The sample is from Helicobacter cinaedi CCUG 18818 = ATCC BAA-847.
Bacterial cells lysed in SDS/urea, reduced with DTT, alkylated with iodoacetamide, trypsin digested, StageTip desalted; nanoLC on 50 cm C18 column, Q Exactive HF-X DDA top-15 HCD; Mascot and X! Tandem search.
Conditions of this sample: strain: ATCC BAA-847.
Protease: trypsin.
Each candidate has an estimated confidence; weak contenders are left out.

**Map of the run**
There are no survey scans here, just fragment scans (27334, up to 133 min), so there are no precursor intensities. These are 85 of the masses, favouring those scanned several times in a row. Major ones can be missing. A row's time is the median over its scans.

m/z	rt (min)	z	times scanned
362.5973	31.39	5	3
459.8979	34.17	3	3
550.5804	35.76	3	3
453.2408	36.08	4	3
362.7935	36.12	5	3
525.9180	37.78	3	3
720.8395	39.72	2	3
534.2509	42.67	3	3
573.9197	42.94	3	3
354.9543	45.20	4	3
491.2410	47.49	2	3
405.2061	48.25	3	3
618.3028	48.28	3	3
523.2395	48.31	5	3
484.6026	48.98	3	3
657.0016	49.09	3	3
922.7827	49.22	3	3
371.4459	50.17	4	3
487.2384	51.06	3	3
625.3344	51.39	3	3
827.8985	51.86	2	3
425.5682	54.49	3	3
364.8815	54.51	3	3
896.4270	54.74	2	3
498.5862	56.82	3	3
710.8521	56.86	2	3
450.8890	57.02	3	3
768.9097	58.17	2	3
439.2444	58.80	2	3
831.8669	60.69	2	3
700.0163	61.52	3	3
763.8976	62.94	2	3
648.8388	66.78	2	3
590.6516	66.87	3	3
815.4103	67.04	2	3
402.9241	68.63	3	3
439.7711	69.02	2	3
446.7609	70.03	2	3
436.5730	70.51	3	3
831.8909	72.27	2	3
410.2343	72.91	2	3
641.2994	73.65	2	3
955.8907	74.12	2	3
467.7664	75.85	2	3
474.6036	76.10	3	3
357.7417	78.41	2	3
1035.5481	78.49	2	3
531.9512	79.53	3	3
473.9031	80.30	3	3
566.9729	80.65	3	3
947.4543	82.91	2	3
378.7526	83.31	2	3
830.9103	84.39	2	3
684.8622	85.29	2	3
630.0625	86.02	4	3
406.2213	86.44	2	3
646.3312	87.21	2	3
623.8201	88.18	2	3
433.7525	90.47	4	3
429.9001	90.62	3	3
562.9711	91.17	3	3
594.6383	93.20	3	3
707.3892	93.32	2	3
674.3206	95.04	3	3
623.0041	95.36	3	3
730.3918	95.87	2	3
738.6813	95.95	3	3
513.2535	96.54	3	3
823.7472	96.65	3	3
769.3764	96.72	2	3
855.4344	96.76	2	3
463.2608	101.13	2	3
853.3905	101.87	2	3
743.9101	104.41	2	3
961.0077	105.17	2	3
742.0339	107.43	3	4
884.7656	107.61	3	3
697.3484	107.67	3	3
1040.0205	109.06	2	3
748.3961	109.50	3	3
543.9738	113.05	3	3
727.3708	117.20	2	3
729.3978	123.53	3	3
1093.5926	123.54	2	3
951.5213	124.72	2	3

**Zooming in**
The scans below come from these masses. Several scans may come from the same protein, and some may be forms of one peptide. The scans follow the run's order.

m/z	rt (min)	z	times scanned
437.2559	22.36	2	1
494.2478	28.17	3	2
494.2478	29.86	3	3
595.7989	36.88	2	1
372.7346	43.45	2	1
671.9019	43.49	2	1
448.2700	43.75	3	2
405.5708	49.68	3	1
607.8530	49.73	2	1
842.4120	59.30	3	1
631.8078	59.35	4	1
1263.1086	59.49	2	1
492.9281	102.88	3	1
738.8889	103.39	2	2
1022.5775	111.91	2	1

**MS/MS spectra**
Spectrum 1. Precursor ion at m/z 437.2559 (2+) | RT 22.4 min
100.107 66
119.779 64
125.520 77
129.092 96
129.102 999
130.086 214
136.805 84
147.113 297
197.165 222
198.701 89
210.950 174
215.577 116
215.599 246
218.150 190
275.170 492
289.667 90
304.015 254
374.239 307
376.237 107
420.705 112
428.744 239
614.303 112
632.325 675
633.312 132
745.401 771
Sequence: KLEEVGAK (prob. 99%)
Protein: Large ribosomal subunit protein bL12 (rplL, A0AAI8MNQ1)
Peak identities:
  147.113 y1
  218.150 y2
  275.170 y3
  374.239 y4
  632.325 y6
  745.401 y7
  129.102 y1-H2O
  130.086 y1-NH3
  428.744 parent-NH3^2

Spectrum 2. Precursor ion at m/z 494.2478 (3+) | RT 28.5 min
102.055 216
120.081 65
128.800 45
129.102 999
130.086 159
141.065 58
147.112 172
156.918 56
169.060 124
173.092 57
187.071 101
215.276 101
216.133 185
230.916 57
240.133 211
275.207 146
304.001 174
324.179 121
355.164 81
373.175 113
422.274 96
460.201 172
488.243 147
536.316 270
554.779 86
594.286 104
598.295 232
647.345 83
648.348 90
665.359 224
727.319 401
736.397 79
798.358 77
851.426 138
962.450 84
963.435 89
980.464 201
Sequence: EGVSKEDAENFKK (prob. 99%)
Protein: Large ribosomal subunit protein bL12 (rplL, A0AAI8MNQ1)
Peak identities:
  147.112 y1
  275.207 y2
  422.274 y3
  536.316 y4
  665.359 y5
  736.397 y6
  851.426 y7
  980.464 y8
  554.779 y9^2
  598.295 y10^2
  187.071 b2
  373.175 b4
  129.102 y1-H2O
  130.086 y1-NH3
  647.345 y5-H2O
  324.179 y5-H2O^2
  962.450 y8-H2O
  963.435 y8-NH3
  169.060 b2-H2O
  355.164 b4-H2O
  727.319 b7-H2O
  798.358 b8-H2O
  102.055 a1
  488.243 parent-H2O^3
  216.133 internal SK
  460.201 internal SKED
  120.081 imm F

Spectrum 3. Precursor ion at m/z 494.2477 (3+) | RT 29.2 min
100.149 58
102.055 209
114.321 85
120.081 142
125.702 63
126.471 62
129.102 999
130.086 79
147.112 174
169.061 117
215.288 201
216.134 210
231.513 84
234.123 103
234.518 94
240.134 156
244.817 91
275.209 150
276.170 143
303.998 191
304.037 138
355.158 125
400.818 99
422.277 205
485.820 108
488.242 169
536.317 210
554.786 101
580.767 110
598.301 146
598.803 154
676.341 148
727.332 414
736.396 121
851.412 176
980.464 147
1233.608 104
The same precursor as scan 2. The peaks in common include that scan's y2, y3, y4, y6, y7, y8, y9^2 and y10^2.
Sequence: EGVSKEDAENFKK (prob. 99%)
Protein: Large ribosomal subunit protein bL12 (rplL, A0AAI8MNQ1)
Peak identities:
  147.112 y1
  275.209 y2
  422.277 y3
  536.317 y4
  736.396 y6
  851.412 y7
  980.464 y8
  554.786 y9^2
  598.301 y10^2
  676.341 y12^2
  129.102 y1-H2O
  130.086 y1-NH3
  169.061 b2-H2O
  355.158 b4-H2O
  727.332 b7-H2O
  102.055 a1
  488.242 parent-H2O^3
  216.134 internal SK
  276.170 internal FK
  120.081 imm F
  598.803 y10^2 13C

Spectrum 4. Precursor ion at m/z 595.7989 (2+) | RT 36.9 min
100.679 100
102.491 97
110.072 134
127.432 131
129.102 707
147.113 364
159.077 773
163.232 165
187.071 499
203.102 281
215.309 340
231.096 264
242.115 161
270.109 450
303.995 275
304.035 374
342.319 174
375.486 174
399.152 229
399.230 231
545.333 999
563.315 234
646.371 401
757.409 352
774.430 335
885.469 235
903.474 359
Sequence: DATEQTPSTLK (prob. 99%)
Protein: Large ribosomal subunit protein bL12 (rplL, A0AAI8MNQ1)
Peak identities:
  147.113 y1
  545.333 y5
  646.371 y6
  774.430 y7
  903.474 y8
  187.071 b2
  129.102 y1-H2O
  757.409 y7-NH3
  885.469 y8-H2O
  270.109 b3-H2O
  399.152 b4-H2O
  159.077 a2
  203.102 internal TE-CO
  231.096 internal TE

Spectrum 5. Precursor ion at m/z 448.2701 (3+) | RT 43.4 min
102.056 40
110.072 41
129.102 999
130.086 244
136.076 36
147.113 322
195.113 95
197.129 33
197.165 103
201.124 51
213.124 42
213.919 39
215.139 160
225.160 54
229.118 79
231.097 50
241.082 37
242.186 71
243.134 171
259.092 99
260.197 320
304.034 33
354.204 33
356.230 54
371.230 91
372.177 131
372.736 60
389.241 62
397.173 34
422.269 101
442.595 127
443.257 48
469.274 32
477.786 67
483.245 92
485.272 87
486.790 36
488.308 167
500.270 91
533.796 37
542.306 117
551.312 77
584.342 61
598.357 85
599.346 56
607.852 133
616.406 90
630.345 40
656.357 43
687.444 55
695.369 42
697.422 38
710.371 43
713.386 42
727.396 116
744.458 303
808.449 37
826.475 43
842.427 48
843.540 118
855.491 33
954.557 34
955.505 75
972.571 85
Compared with scan 1, the neutral mass is about 469.29 Da heavier. Shared peaks include that scan's y1. Moved by the same mass: that scan's y2 to 687.444 (y6 here), y3 to 744.458 (y7 here), y4 to 843.540 (y8 here).
Sequence: KLEEVGAKVEIK (prob. 99%)
Protein: Large ribosomal subunit protein bL12 (rplL, A0AAI8MNQ1)
Peak identities:
  147.113 y1
  260.197 y2
  389.241 y3
  488.308 y4
  616.406 y5
  687.444 y6
  744.458 y7
  372.736 y7^2
  843.540 y8
  422.269 y8^2
  972.571 y9
  486.790 y9^2
  551.312 y10^2
  607.852 y11^2
  242.186 b2
  371.230 b3
  500.270 b4
  599.346 b5
  656.357 b6
  727.396 b7
  855.491 b8
  954.557 b9
  477.786 b9^2
  542.306 b10^2
  129.102 y1-H2O
  130.086 y1-NH3
  225.160 b2-NH3
  354.204 b3-NH3
  483.245 b4-NH3
  710.371 b7-NH3
  469.274 b9-NH3^2
  533.796 b10-NH3^2
  442.595 parent-NH3^3
  201.124 internal EV-CO
  215.139 internal LE-CO
  229.118 internal EV
  231.097 internal EE-CO
  241.082 internal EE-H2O
  243.134 internal LE
  259.092 internal EE
  356.230 internal VGAK
  372.177 internal LEE
  102.056 imm E

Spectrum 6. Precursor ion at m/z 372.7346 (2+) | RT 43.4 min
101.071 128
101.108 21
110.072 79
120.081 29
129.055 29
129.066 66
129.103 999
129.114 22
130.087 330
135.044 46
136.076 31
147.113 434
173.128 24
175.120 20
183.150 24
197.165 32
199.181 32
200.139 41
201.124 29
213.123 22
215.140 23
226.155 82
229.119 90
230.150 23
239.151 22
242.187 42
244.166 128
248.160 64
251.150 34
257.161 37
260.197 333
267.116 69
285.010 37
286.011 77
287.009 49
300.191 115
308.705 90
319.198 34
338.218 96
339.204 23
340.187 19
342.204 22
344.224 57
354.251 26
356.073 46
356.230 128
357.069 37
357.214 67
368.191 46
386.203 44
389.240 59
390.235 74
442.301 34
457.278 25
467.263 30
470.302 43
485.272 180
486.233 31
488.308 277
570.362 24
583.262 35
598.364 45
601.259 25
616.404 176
Against scan 5, the neutral mass is about 598.33 Da lighter. Recurring here: that scan's y1, y2, y3, y4 and y5. Shifted by that mass: scan 5's b7 to 129.066 (b2 here), b8 to 257.161 (b3 here), b9 to 356.230 (b4 here).
Sequence: GAKVEIK (prob. 99%)
Protein: Large ribosomal subunit protein bL12 (rplL, A0AAI8MNQ1)
Peak identities:
  147.113 y1
  260.197 y2
  389.240 y3
  488.308 y4
  616.404 y5
  308.705 y5^2
  344.224 y6^2
  129.066 b2
  257.161 b3
  356.230 b4
  485.272 b5
  129.103 y1-H2O
  130.087 y1-NH3
  242.187 y2-H2O
  470.302 y4-H2O
  300.191 y5-NH3^2
  239.151 b3-H2O
  338.218 b4-H2O
  339.204 b4-NH3
  467.263 b5-H2O
  101.071 a2
  457.278 a5
  200.139 internal AK
  201.124 internal VE-CO
  229.119 internal VE
  342.204 internal VEI
  357.214 internal KVE
  101.108 imm K

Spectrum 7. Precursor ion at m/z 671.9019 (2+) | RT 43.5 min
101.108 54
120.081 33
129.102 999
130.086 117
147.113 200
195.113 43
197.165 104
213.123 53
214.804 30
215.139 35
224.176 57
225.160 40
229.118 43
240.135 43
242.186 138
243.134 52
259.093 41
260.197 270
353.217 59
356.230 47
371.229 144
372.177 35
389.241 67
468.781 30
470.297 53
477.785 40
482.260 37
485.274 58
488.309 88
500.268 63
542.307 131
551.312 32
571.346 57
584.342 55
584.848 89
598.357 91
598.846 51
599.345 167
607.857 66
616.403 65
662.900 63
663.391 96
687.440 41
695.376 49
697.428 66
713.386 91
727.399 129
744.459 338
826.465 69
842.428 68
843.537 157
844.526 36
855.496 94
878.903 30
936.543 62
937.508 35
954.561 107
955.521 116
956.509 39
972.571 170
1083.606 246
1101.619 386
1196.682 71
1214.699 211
The same neutral mass as scan 5, in a different charge state and at about the same time. The peaks in common include scan 5's y4, y5, y6, y7, y8, y9, y10^2 and y11^2.
Sequence: KLEEVGAKVEIK (prob. 99%)
Protein: Large ribosomal subunit protein bL12 (rplL, A0AAI8MNQ1)
Peak identities:
  147.113 y1
  260.197 y2
  389.241 y3
  488.309 y4
  616.403 y5
  687.440 y6
  744.459 y7
  843.537 y8
  972.571 y9
  1101.619 y10
  551.312 y10^2
  1214.699 y11
  607.857 y11^2
  242.186 b2
  371.229 b3
  500.268 b4
  599.345 b5
  727.399 b7
  855.496 b8
  954.561 b9
  477.785 b9^2
  1083.606 b10
  542.307 b10^2
  1196.682 b11
  598.846 b11^2
  129.102 y1-H2O
  130.086 y1-NH3
  470.297 y4-H2O
  224.176 b2-H2O
  225.160 b2-NH3
  353.217 b3-H2O
  482.260 b4-H2O
  936.543 b9-H2O
  468.781 b9-H2O^2
  101.108 a1
  571.346 a5
  662.900 parent-H2O^2
  663.391 parent-NH3^2
  215.139 internal LE-CO
  229.118 internal EV
  243.134 internal LE
  259.093 internal EE
  356.230 internal VGAK
  372.177 internal LEE

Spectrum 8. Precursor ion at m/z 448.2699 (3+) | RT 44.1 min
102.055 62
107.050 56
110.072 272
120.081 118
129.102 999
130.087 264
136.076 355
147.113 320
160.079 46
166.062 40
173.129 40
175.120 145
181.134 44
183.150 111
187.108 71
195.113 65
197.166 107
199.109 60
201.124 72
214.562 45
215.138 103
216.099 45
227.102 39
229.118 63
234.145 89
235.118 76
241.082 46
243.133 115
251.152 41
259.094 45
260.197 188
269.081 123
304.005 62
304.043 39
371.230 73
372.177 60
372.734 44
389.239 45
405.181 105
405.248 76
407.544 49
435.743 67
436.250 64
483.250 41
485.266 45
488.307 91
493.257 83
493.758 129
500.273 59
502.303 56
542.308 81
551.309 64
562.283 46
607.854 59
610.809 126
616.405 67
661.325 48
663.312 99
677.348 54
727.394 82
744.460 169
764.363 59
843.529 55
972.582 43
The same precursor as scan 5. The peaks in common include scan 5's y4, y5, y7, y7^2, y8, y9, y10^2 and y11^2.
Sequence: KLEEVGAKVEIK (prob. 99%)
Protein: Large ribosomal subunit protein bL12 (rplL, A0AAI8MNQ1)
Peak identities:
  147.113 y1
  260.197 y2
  389.239 y3
  488.307 y4
  616.405 y5
  744.460 y7
  372.734 y7^2
  843.529 y8
  972.582 y9
  551.309 y10^2
  607.854 y11^2
  371.230 b3
  500.273 b4
  727.394 b7
  542.308 b10^2
  129.102 y1-H2O
  130.087 y1-NH3
  483.250 b4-NH3
  372.177 internal LEE
  102.055 imm E

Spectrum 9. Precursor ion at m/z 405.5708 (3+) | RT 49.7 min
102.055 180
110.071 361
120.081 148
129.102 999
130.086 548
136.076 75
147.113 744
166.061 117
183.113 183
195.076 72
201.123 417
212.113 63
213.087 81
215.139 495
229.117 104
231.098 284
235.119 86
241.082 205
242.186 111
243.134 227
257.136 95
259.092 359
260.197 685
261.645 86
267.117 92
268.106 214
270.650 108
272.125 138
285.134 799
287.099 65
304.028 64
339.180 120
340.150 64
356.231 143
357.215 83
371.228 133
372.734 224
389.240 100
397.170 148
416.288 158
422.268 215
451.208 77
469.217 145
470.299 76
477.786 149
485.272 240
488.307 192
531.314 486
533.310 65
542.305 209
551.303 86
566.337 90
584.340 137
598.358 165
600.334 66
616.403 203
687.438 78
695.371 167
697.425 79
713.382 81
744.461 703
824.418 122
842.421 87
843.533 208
Against scan 8, this peptide measures about 128.10 Da lighter. The peaks in common include that scan's y1, y2, y3, y4, y5, y7, y7^2 and y8. Shifted by that mass: scan 8's b3 to 243.134 (b2 here).
Sequence: LEEVGAKVEIK (prob. 99%)
Protein: Large ribosomal subunit protein bL12 (rplL, A0AAI8MNQ1)
Peak identities:
  147.113 y1
  260.197 y2
  389.240 y3
  488.307 y4
  616.403 y5
  687.438 y6
  744.461 y7
  372.734 y7^2
  843.533 y8
  422.268 y8^2
  243.134 b2
  129.102 y1-H2O
  130.086 y1-NH3
  242.186 y2-H2O
  371.228 y3-H2O
  470.299 y4-H2O
  477.786 y9-H2O^2
  542.305 y10-H2O^2
  215.139 a2
  356.231 internal VGAK
  357.215 internal KVE
  102.055 imm E

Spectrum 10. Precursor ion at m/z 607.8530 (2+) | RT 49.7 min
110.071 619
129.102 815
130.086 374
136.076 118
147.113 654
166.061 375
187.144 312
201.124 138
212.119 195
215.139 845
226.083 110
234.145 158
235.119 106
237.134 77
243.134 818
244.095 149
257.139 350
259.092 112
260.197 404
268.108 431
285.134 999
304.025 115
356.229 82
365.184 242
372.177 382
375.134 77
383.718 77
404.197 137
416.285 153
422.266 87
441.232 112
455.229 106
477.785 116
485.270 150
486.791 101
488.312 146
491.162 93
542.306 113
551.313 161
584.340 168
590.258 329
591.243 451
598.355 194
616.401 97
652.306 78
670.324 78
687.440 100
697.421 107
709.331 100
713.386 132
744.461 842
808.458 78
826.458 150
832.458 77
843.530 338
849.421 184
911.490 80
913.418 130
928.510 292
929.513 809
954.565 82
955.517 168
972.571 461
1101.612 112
Same neutral mass as scan 9, in a different charge state and at about the same time. Recurring here: scan 9's y1, y2, y4, y5, y6, y7, y8 and y8^2.
Sequence: LEEVGAKVEIK (prob. 99%)
Protein: Large ribosomal subunit protein bL12 (rplL, A0AAI8MNQ1)
Peak identities:
  147.113 y1
  260.197 y2
  488.312 y4
  616.401 y5
  687.440 y6
  744.461 y7
  843.530 y8
  422.266 y8^2
  972.571 y9
  486.791 y9^2
  1101.612 y10
  551.313 y10^2
  243.134 b2
  372.177 b3
  826.458 b8
  955.517 b9
  129.102 y1-H2O
  130.086 y1-NH3
  954.565 y9-H2O
  477.785 y9-H2O^2
  542.306 y10-H2O^2
  808.458 b8-H2O
  215.139 a2
  259.092 internal EE
  356.229 internal VGAK

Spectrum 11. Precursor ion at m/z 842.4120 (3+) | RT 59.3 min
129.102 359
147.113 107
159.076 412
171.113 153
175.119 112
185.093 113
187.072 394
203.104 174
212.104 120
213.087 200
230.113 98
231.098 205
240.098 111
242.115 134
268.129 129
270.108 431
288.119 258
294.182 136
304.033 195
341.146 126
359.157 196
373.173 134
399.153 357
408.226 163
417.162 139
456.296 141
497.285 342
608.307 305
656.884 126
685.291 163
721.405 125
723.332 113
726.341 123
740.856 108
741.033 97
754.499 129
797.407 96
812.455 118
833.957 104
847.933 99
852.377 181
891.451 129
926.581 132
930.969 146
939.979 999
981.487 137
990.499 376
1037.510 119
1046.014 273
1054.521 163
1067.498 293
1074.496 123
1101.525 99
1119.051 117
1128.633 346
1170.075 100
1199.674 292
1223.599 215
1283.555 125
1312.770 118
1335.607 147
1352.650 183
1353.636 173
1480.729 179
Sequence: DATEQTPSTLKEGVSKEDAENFK at M+1 (prob. 99%)
Protein: Large ribosomal subunit protein bL12 (rplL, A0AAI8MNQ1)
Peak identities:
  147.113 y1
  294.182 y2
  408.226 y3
  608.307 y5
  723.332 y6
  852.377 y7
  1067.498 y9
  1223.599 y11
  1480.729 y13
  797.407 y14^2
  847.933 y15^2
  891.451 y16^2
  939.979 y17^2
  990.499 y18^2
  1054.521 y19^2
  1119.051 y20^2
  187.072 b2
  288.119 b3
  417.162 b4
  129.102 y1-H2O
  1335.607 y12-NH3
  930.969 y17-H2O^2
  981.487 y18-H2O^2
  1046.014 y19-NH3^2
  270.108 b3-H2O
  399.153 b4-H2O
  159.076 a2
  185.093 internal PS
  203.104 internal TE-CO
  212.104 internal QT-H2O
  213.087 internal TE-H2O
  230.113 internal QT
  231.098 internal TE
  341.146 internal TEQ-H2O
  359.157 internal TEQ
  373.173 internal KED

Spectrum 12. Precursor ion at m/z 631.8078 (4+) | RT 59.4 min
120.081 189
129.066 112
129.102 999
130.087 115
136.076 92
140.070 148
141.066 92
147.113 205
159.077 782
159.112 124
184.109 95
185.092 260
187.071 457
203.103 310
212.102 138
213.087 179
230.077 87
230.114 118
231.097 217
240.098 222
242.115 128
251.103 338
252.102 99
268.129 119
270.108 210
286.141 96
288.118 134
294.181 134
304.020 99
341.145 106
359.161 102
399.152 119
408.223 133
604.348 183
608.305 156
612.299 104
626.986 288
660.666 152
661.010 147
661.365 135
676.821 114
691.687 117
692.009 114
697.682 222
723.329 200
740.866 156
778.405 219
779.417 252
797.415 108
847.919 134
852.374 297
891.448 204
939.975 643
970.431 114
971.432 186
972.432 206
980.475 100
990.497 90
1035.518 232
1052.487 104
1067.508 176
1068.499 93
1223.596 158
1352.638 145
Sequence: DATEQTPSTLKEGVSKEDAENFK (prob. 99%)
Protein: Large ribosomal subunit protein bL12 (rplL, A0AAI8MNQ1)
Peak identities:
  147.113 y1
  294.181 y2
  408.223 y3
  608.305 y5
  723.329 y6
  852.374 y7
  980.475 y8
  1067.508 y9
  1223.596 y11
  612.299 y11^2
  1352.638 y12
  676.821 y12^2
  740.866 y13^2
  797.415 y14^2
  847.919 y15^2
  891.448 y16^2
  939.975 y17^2
  626.986 y17^3
  990.497 y18^2
  660.666 y18^3
  187.071 b2
  288.118 b3
  129.102 y1-H2O
  130.087 y1-NH3
  270.108 b3-H2O
  399.152 b4-H2O
  159.077 a2
  185.092 internal PS
  203.103 internal TE-CO
  212.102 internal QT-H2O
  213.087 internal TE-H2O
  230.114 internal QT
  231.097 internal TE
  268.129 internal TPS-H2O
  286.141 internal TPS
  120.081 imm F

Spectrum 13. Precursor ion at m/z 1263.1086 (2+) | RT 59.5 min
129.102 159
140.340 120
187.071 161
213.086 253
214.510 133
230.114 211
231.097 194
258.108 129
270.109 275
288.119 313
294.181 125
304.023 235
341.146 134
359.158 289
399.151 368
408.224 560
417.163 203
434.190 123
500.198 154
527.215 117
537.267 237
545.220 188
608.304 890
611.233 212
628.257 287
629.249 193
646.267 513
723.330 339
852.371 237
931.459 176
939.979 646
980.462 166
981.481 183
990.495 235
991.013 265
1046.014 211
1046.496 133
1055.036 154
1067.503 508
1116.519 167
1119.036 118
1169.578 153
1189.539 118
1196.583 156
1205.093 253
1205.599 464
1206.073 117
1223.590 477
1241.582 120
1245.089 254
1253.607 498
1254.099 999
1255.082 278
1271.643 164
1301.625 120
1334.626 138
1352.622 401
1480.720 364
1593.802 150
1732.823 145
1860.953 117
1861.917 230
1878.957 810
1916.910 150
Sequence: DATEQTPSTLKEGVSKEDAENFK at M+1 (prob. 99%)
Protein: Large ribosomal subunit protein bL12 (rplL, A0AAI8MNQ1)
Peak identities:
  294.181 y2
  408.224 y3
  537.267 y4
  608.304 y5
  723.330 y6
  852.371 y7
  980.462 y8
  1067.503 y9
  1223.590 y11
  1352.622 y12
  1480.720 y13
  1593.802 y14
  1878.957 y17
  939.979 y17^2
  990.495 y18^2
  1119.036 y20^2
  1169.578 y21^2
  1205.093 y22^2
  187.071 b2
  288.119 b3
  417.163 b4
  545.220 b5
  646.267 b6
  1301.625 b12
  1916.910 b18
  1189.539 b22^2
  129.102 y1-H2O
  1334.626 y12-H2O
  1860.953 y17-H2O
  1861.917 y17-NH3
  931.459 y17-NH3^2
  981.481 y18-H2O^2
  1046.014 y19-NH3^2
  1196.583 y22-NH3^2
  270.109 b3-H2O
  399.151 b4-H2O
  527.215 b5-H2O
  628.257 b6-H2O
  629.249 b6-NH3
  1253.607 parent-H2O^2
  1254.099 parent-NH3^2
  213.086 internal TE-H2O
  230.114 internal QT
  231.097 internal TE
  258.108 internal EQ
  341.146 internal TEQ-H2O
  359.158 internal TEQ
  1205.599 y22^2 13C

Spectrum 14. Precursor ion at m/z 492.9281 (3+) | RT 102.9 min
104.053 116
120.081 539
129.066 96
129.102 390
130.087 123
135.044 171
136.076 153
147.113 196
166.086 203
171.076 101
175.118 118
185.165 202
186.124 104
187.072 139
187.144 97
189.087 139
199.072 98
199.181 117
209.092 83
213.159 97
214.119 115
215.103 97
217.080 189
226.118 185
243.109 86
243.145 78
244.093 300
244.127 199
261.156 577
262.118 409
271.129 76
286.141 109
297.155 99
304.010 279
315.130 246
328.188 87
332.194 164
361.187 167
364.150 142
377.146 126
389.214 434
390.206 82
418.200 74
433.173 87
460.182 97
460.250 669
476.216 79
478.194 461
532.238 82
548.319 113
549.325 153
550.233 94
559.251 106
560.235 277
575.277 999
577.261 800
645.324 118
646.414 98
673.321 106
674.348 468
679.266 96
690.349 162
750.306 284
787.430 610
Sequence: TDFNVILVDAGANK (prob. 99%)
Protein: Large ribosomal subunit protein bL12 (rplL, A0AAI8MNQ1)
Peak identities:
  147.113 y1
  261.156 y2
  332.194 y3
  389.214 y4
  460.250 y5
  575.277 y6
  674.348 y7
  787.430 y8
  217.080 b2
  364.150 b3
  478.194 b4
  577.261 b5
  690.349 b6
  129.102 y1-H2O
  130.087 y1-NH3
  243.145 y2-H2O
  244.127 y2-NH3
  548.319 y11-H2O^2
  199.072 b2-H2O
  460.182 b4-H2O
  559.251 b5-H2O
  560.235 b5-NH3
  673.321 b6-NH3
  189.087 a2
  129.066 internal AG
  185.165 internal VI-CO
  186.124 internal NV-CO
  187.072 internal DA
  213.159 internal VI
  214.119 internal NV
  215.103 internal VD
  243.109 internal GAN
  244.093 internal DAG
  262.118 internal FN
  286.141 internal VDA
  315.130 internal DAGA
  328.188 internal LVD
  361.187 internal FNV
  377.146 internal DFN
  476.216 internal DFNV
  120.081 imm F

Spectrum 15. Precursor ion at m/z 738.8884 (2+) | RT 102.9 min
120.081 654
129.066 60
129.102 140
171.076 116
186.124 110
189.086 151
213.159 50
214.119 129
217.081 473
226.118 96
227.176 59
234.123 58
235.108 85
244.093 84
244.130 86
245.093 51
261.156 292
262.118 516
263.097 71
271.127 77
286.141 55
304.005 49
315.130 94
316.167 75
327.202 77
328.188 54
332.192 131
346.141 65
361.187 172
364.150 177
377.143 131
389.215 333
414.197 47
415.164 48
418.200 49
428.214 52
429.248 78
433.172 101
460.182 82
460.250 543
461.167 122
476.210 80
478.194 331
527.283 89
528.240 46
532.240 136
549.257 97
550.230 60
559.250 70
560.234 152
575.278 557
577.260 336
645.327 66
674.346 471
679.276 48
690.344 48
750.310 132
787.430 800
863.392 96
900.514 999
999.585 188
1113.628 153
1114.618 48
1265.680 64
The same neutral mass as scan 14, in a different charge state and at about the same time. The peaks in common include that scan's b6, y2, y3, y4, y5, y6, y7 and y8.
Sequence: TDFNVILVDAGANK (prob. 99%)
Protein: Large ribosomal subunit protein bL12 (rplL, A0AAI8MNQ1)
Peak identities:
  261.156 y2
  332.192 y3
  389.215 y4
  460.250 y5
  575.278 y6
  674.346 y7
  787.430 y8
  900.514 y9
  999.585 y10
  1113.628 y11
  217.081 b2
  364.150 b3
  478.194 b4
  577.260 b5
  690.344 b6
  129.102 y1-H2O
  244.130 y2-NH3
  346.141 b3-H2O
  460.182 b4-H2O
  461.167 b4-NH3
  559.250 b5-H2O
  560.234 b5-NH3
  189.086 a2
  129.066 internal AG
  186.124 internal NV-CO
  213.159 internal VI
  214.119 internal NV
  227.176 internal IL
  234.123 internal FN-CO
  244.093 internal DAG
  262.118 internal FN
  315.130 internal DAGA
  327.202 internal NVI
  328.188 internal LVD
  361.187 internal FNV
  377.143 internal DFN
  120.081 imm F
Apparently also in the isolation window: DGIESLIAEC[+57.0215]EGGK [z=2] - b3 286.141, y5 550.230, y6 679.276, y7 750.310, y8 863.392

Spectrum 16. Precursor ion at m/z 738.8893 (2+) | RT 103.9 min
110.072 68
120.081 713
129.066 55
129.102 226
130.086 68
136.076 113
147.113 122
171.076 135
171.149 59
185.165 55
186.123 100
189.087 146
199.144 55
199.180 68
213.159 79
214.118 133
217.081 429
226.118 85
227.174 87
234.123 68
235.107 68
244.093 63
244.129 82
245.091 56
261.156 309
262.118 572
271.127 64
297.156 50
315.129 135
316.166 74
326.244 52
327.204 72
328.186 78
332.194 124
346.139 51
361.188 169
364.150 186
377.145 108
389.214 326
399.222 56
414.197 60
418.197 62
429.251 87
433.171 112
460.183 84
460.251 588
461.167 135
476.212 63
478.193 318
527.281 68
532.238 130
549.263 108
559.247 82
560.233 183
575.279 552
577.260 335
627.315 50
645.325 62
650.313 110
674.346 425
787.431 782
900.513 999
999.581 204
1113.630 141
The same neutral mass as scan 14, in a different charge state. Shared peaks include that scan's y1, y2, y3, y4, y5, y6, y7 and y8.
Sequence: TDFNVILVDAGANK (prob. 99%)
Protein: Large ribosomal subunit protein bL12 (rplL, A0AAI8MNQ1)
Peak identities:
  147.113 y1
  261.156 y2
  332.194 y3
  389.214 y4
  460.251 y5
  575.279 y6
  674.346 y7
  787.431 y8
  900.513 y9
  999.581 y10
  1113.630 y11
  217.081 b2
  364.150 b3
  478.193 b4
  577.260 b5
  129.102 y1-H2O
  130.086 y1-NH3
  244.129 y2-NH3
  346.139 b3-H2O
  460.183 b4-H2O
  461.167 b4-NH3
  559.247 b5-H2O
  560.233 b5-NH3
  189.087 a2
  549.263 a5
  129.066 internal AG
  185.165 internal VI-CO
  186.123 internal NV-CO
  199.180 internal IL-CO
  213.159 internal VI
  214.118 internal NV
  227.174 internal IL
  234.123 internal FN-CO
  244.093 internal DAG
  262.118 internal FN
  315.129 internal DAGA
  326.244 internal VIL
  327.204 internal NVI
  328.186 internal LVD
  361.188 internal FNV
  377.145 internal DFN
  399.222 internal LVDA
  476.212 internal DFNV
  120.081 imm F

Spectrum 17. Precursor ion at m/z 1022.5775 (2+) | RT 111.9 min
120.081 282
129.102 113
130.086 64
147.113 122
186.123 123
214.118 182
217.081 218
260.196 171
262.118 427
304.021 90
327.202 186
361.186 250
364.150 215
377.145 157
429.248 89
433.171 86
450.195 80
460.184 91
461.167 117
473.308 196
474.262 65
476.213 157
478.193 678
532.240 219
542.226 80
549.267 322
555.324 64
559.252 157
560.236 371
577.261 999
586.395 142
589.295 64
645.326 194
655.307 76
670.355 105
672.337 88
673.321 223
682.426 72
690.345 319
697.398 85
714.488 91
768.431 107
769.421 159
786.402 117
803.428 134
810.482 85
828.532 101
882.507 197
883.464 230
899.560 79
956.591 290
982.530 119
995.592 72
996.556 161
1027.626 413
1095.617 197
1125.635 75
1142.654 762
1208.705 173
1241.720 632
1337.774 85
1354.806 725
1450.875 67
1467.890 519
Compared with scan 16, this peptide measures about 567.38 Da heavier. Recurring here: scan 16's b2, b3, b4, b5 and y1. Shifted by that mass: scan 16's y2 to 828.532 (y7 here), y3 to 899.560 (y8 here), y4 to 956.591 (y9 here), y5 to 1027.626 (y10 here), y6 to 1142.654 (y11 here).
Sequence: TDFNVILVDAGANKINVIK (prob. 99%)
Protein: Large ribosomal subunit protein bL12 (rplL, A0AAI8MNQ1)
Peak identities:
  147.113 y1
  260.196 y2
  473.308 y4
  586.395 y5
  714.488 y6
  828.532 y7
  899.560 y8
  956.591 y9
  1027.626 y10
  1142.654 y11
  1241.720 y12
  1354.806 y13
  1467.890 y14
  217.081 b2
  364.150 b3
  478.193 b4
  577.261 b5
  690.345 b6
  803.428 b7
  129.102 y1-H2O
  130.086 y1-NH3
  1125.635 y11-NH3
  1337.774 y13-NH3
  1450.875 y14-NH3
  460.184 b4-H2O
  461.167 b4-NH3
  559.252 b5-H2O
  560.236 b5-NH3
  672.337 b6-H2O
  673.321 b6-NH3
  786.402 b7-NH3
  450.195 a4
  549.267 a5
  186.123 internal NV-CO
  214.118 internal NV
  262.118 internal FN
  327.202 internal NVI
  361.186 internal FNV
  377.145 internal DFN
  476.213 internal DFNV
  120.081 imm F

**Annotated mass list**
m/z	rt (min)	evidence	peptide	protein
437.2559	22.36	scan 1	KLEEVGAK	rplL
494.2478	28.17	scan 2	EGVSKEDAENFKK	rplL
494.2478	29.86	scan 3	EGVSKEDAENFKK	rplL
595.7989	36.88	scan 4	DATEQTPSTLK	rplL
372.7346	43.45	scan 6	GAKVEIK	rplL
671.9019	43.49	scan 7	KLEEVGAKVEIK	rplL
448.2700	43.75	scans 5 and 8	KLEEVGAKVEIK	rplL
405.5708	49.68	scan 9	LEEVGAKVEIK	rplL
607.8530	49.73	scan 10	LEEVGAKVEIK	rplL
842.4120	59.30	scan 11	DATEQTPSTLKEGVSKEDAENFK at M+1	rplL
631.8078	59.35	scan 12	DATEQTPSTLKEGVSKEDAENFK	rplL
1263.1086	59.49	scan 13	DATEQTPSTLKEGVSKEDAENFK at M+1	rplL
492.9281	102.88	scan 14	TDFNVILVDAGANK	rplL
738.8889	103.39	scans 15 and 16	TDFNVILVDAGANK	rplL
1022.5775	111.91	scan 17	TDFNVILVDAGANKINVIK	rplL

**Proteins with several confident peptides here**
- Scans 1, 2, 3, 4, 5, 6, 7, 8, 9, 10, 11, 12, 13, 14, 15, 16 and 17: 9 peptides of Large ribosomal subunit protein bL12 (rplL, A0AAI8MNQ1). These scans cover residues 56-74 and 89-124 of its 124 residues.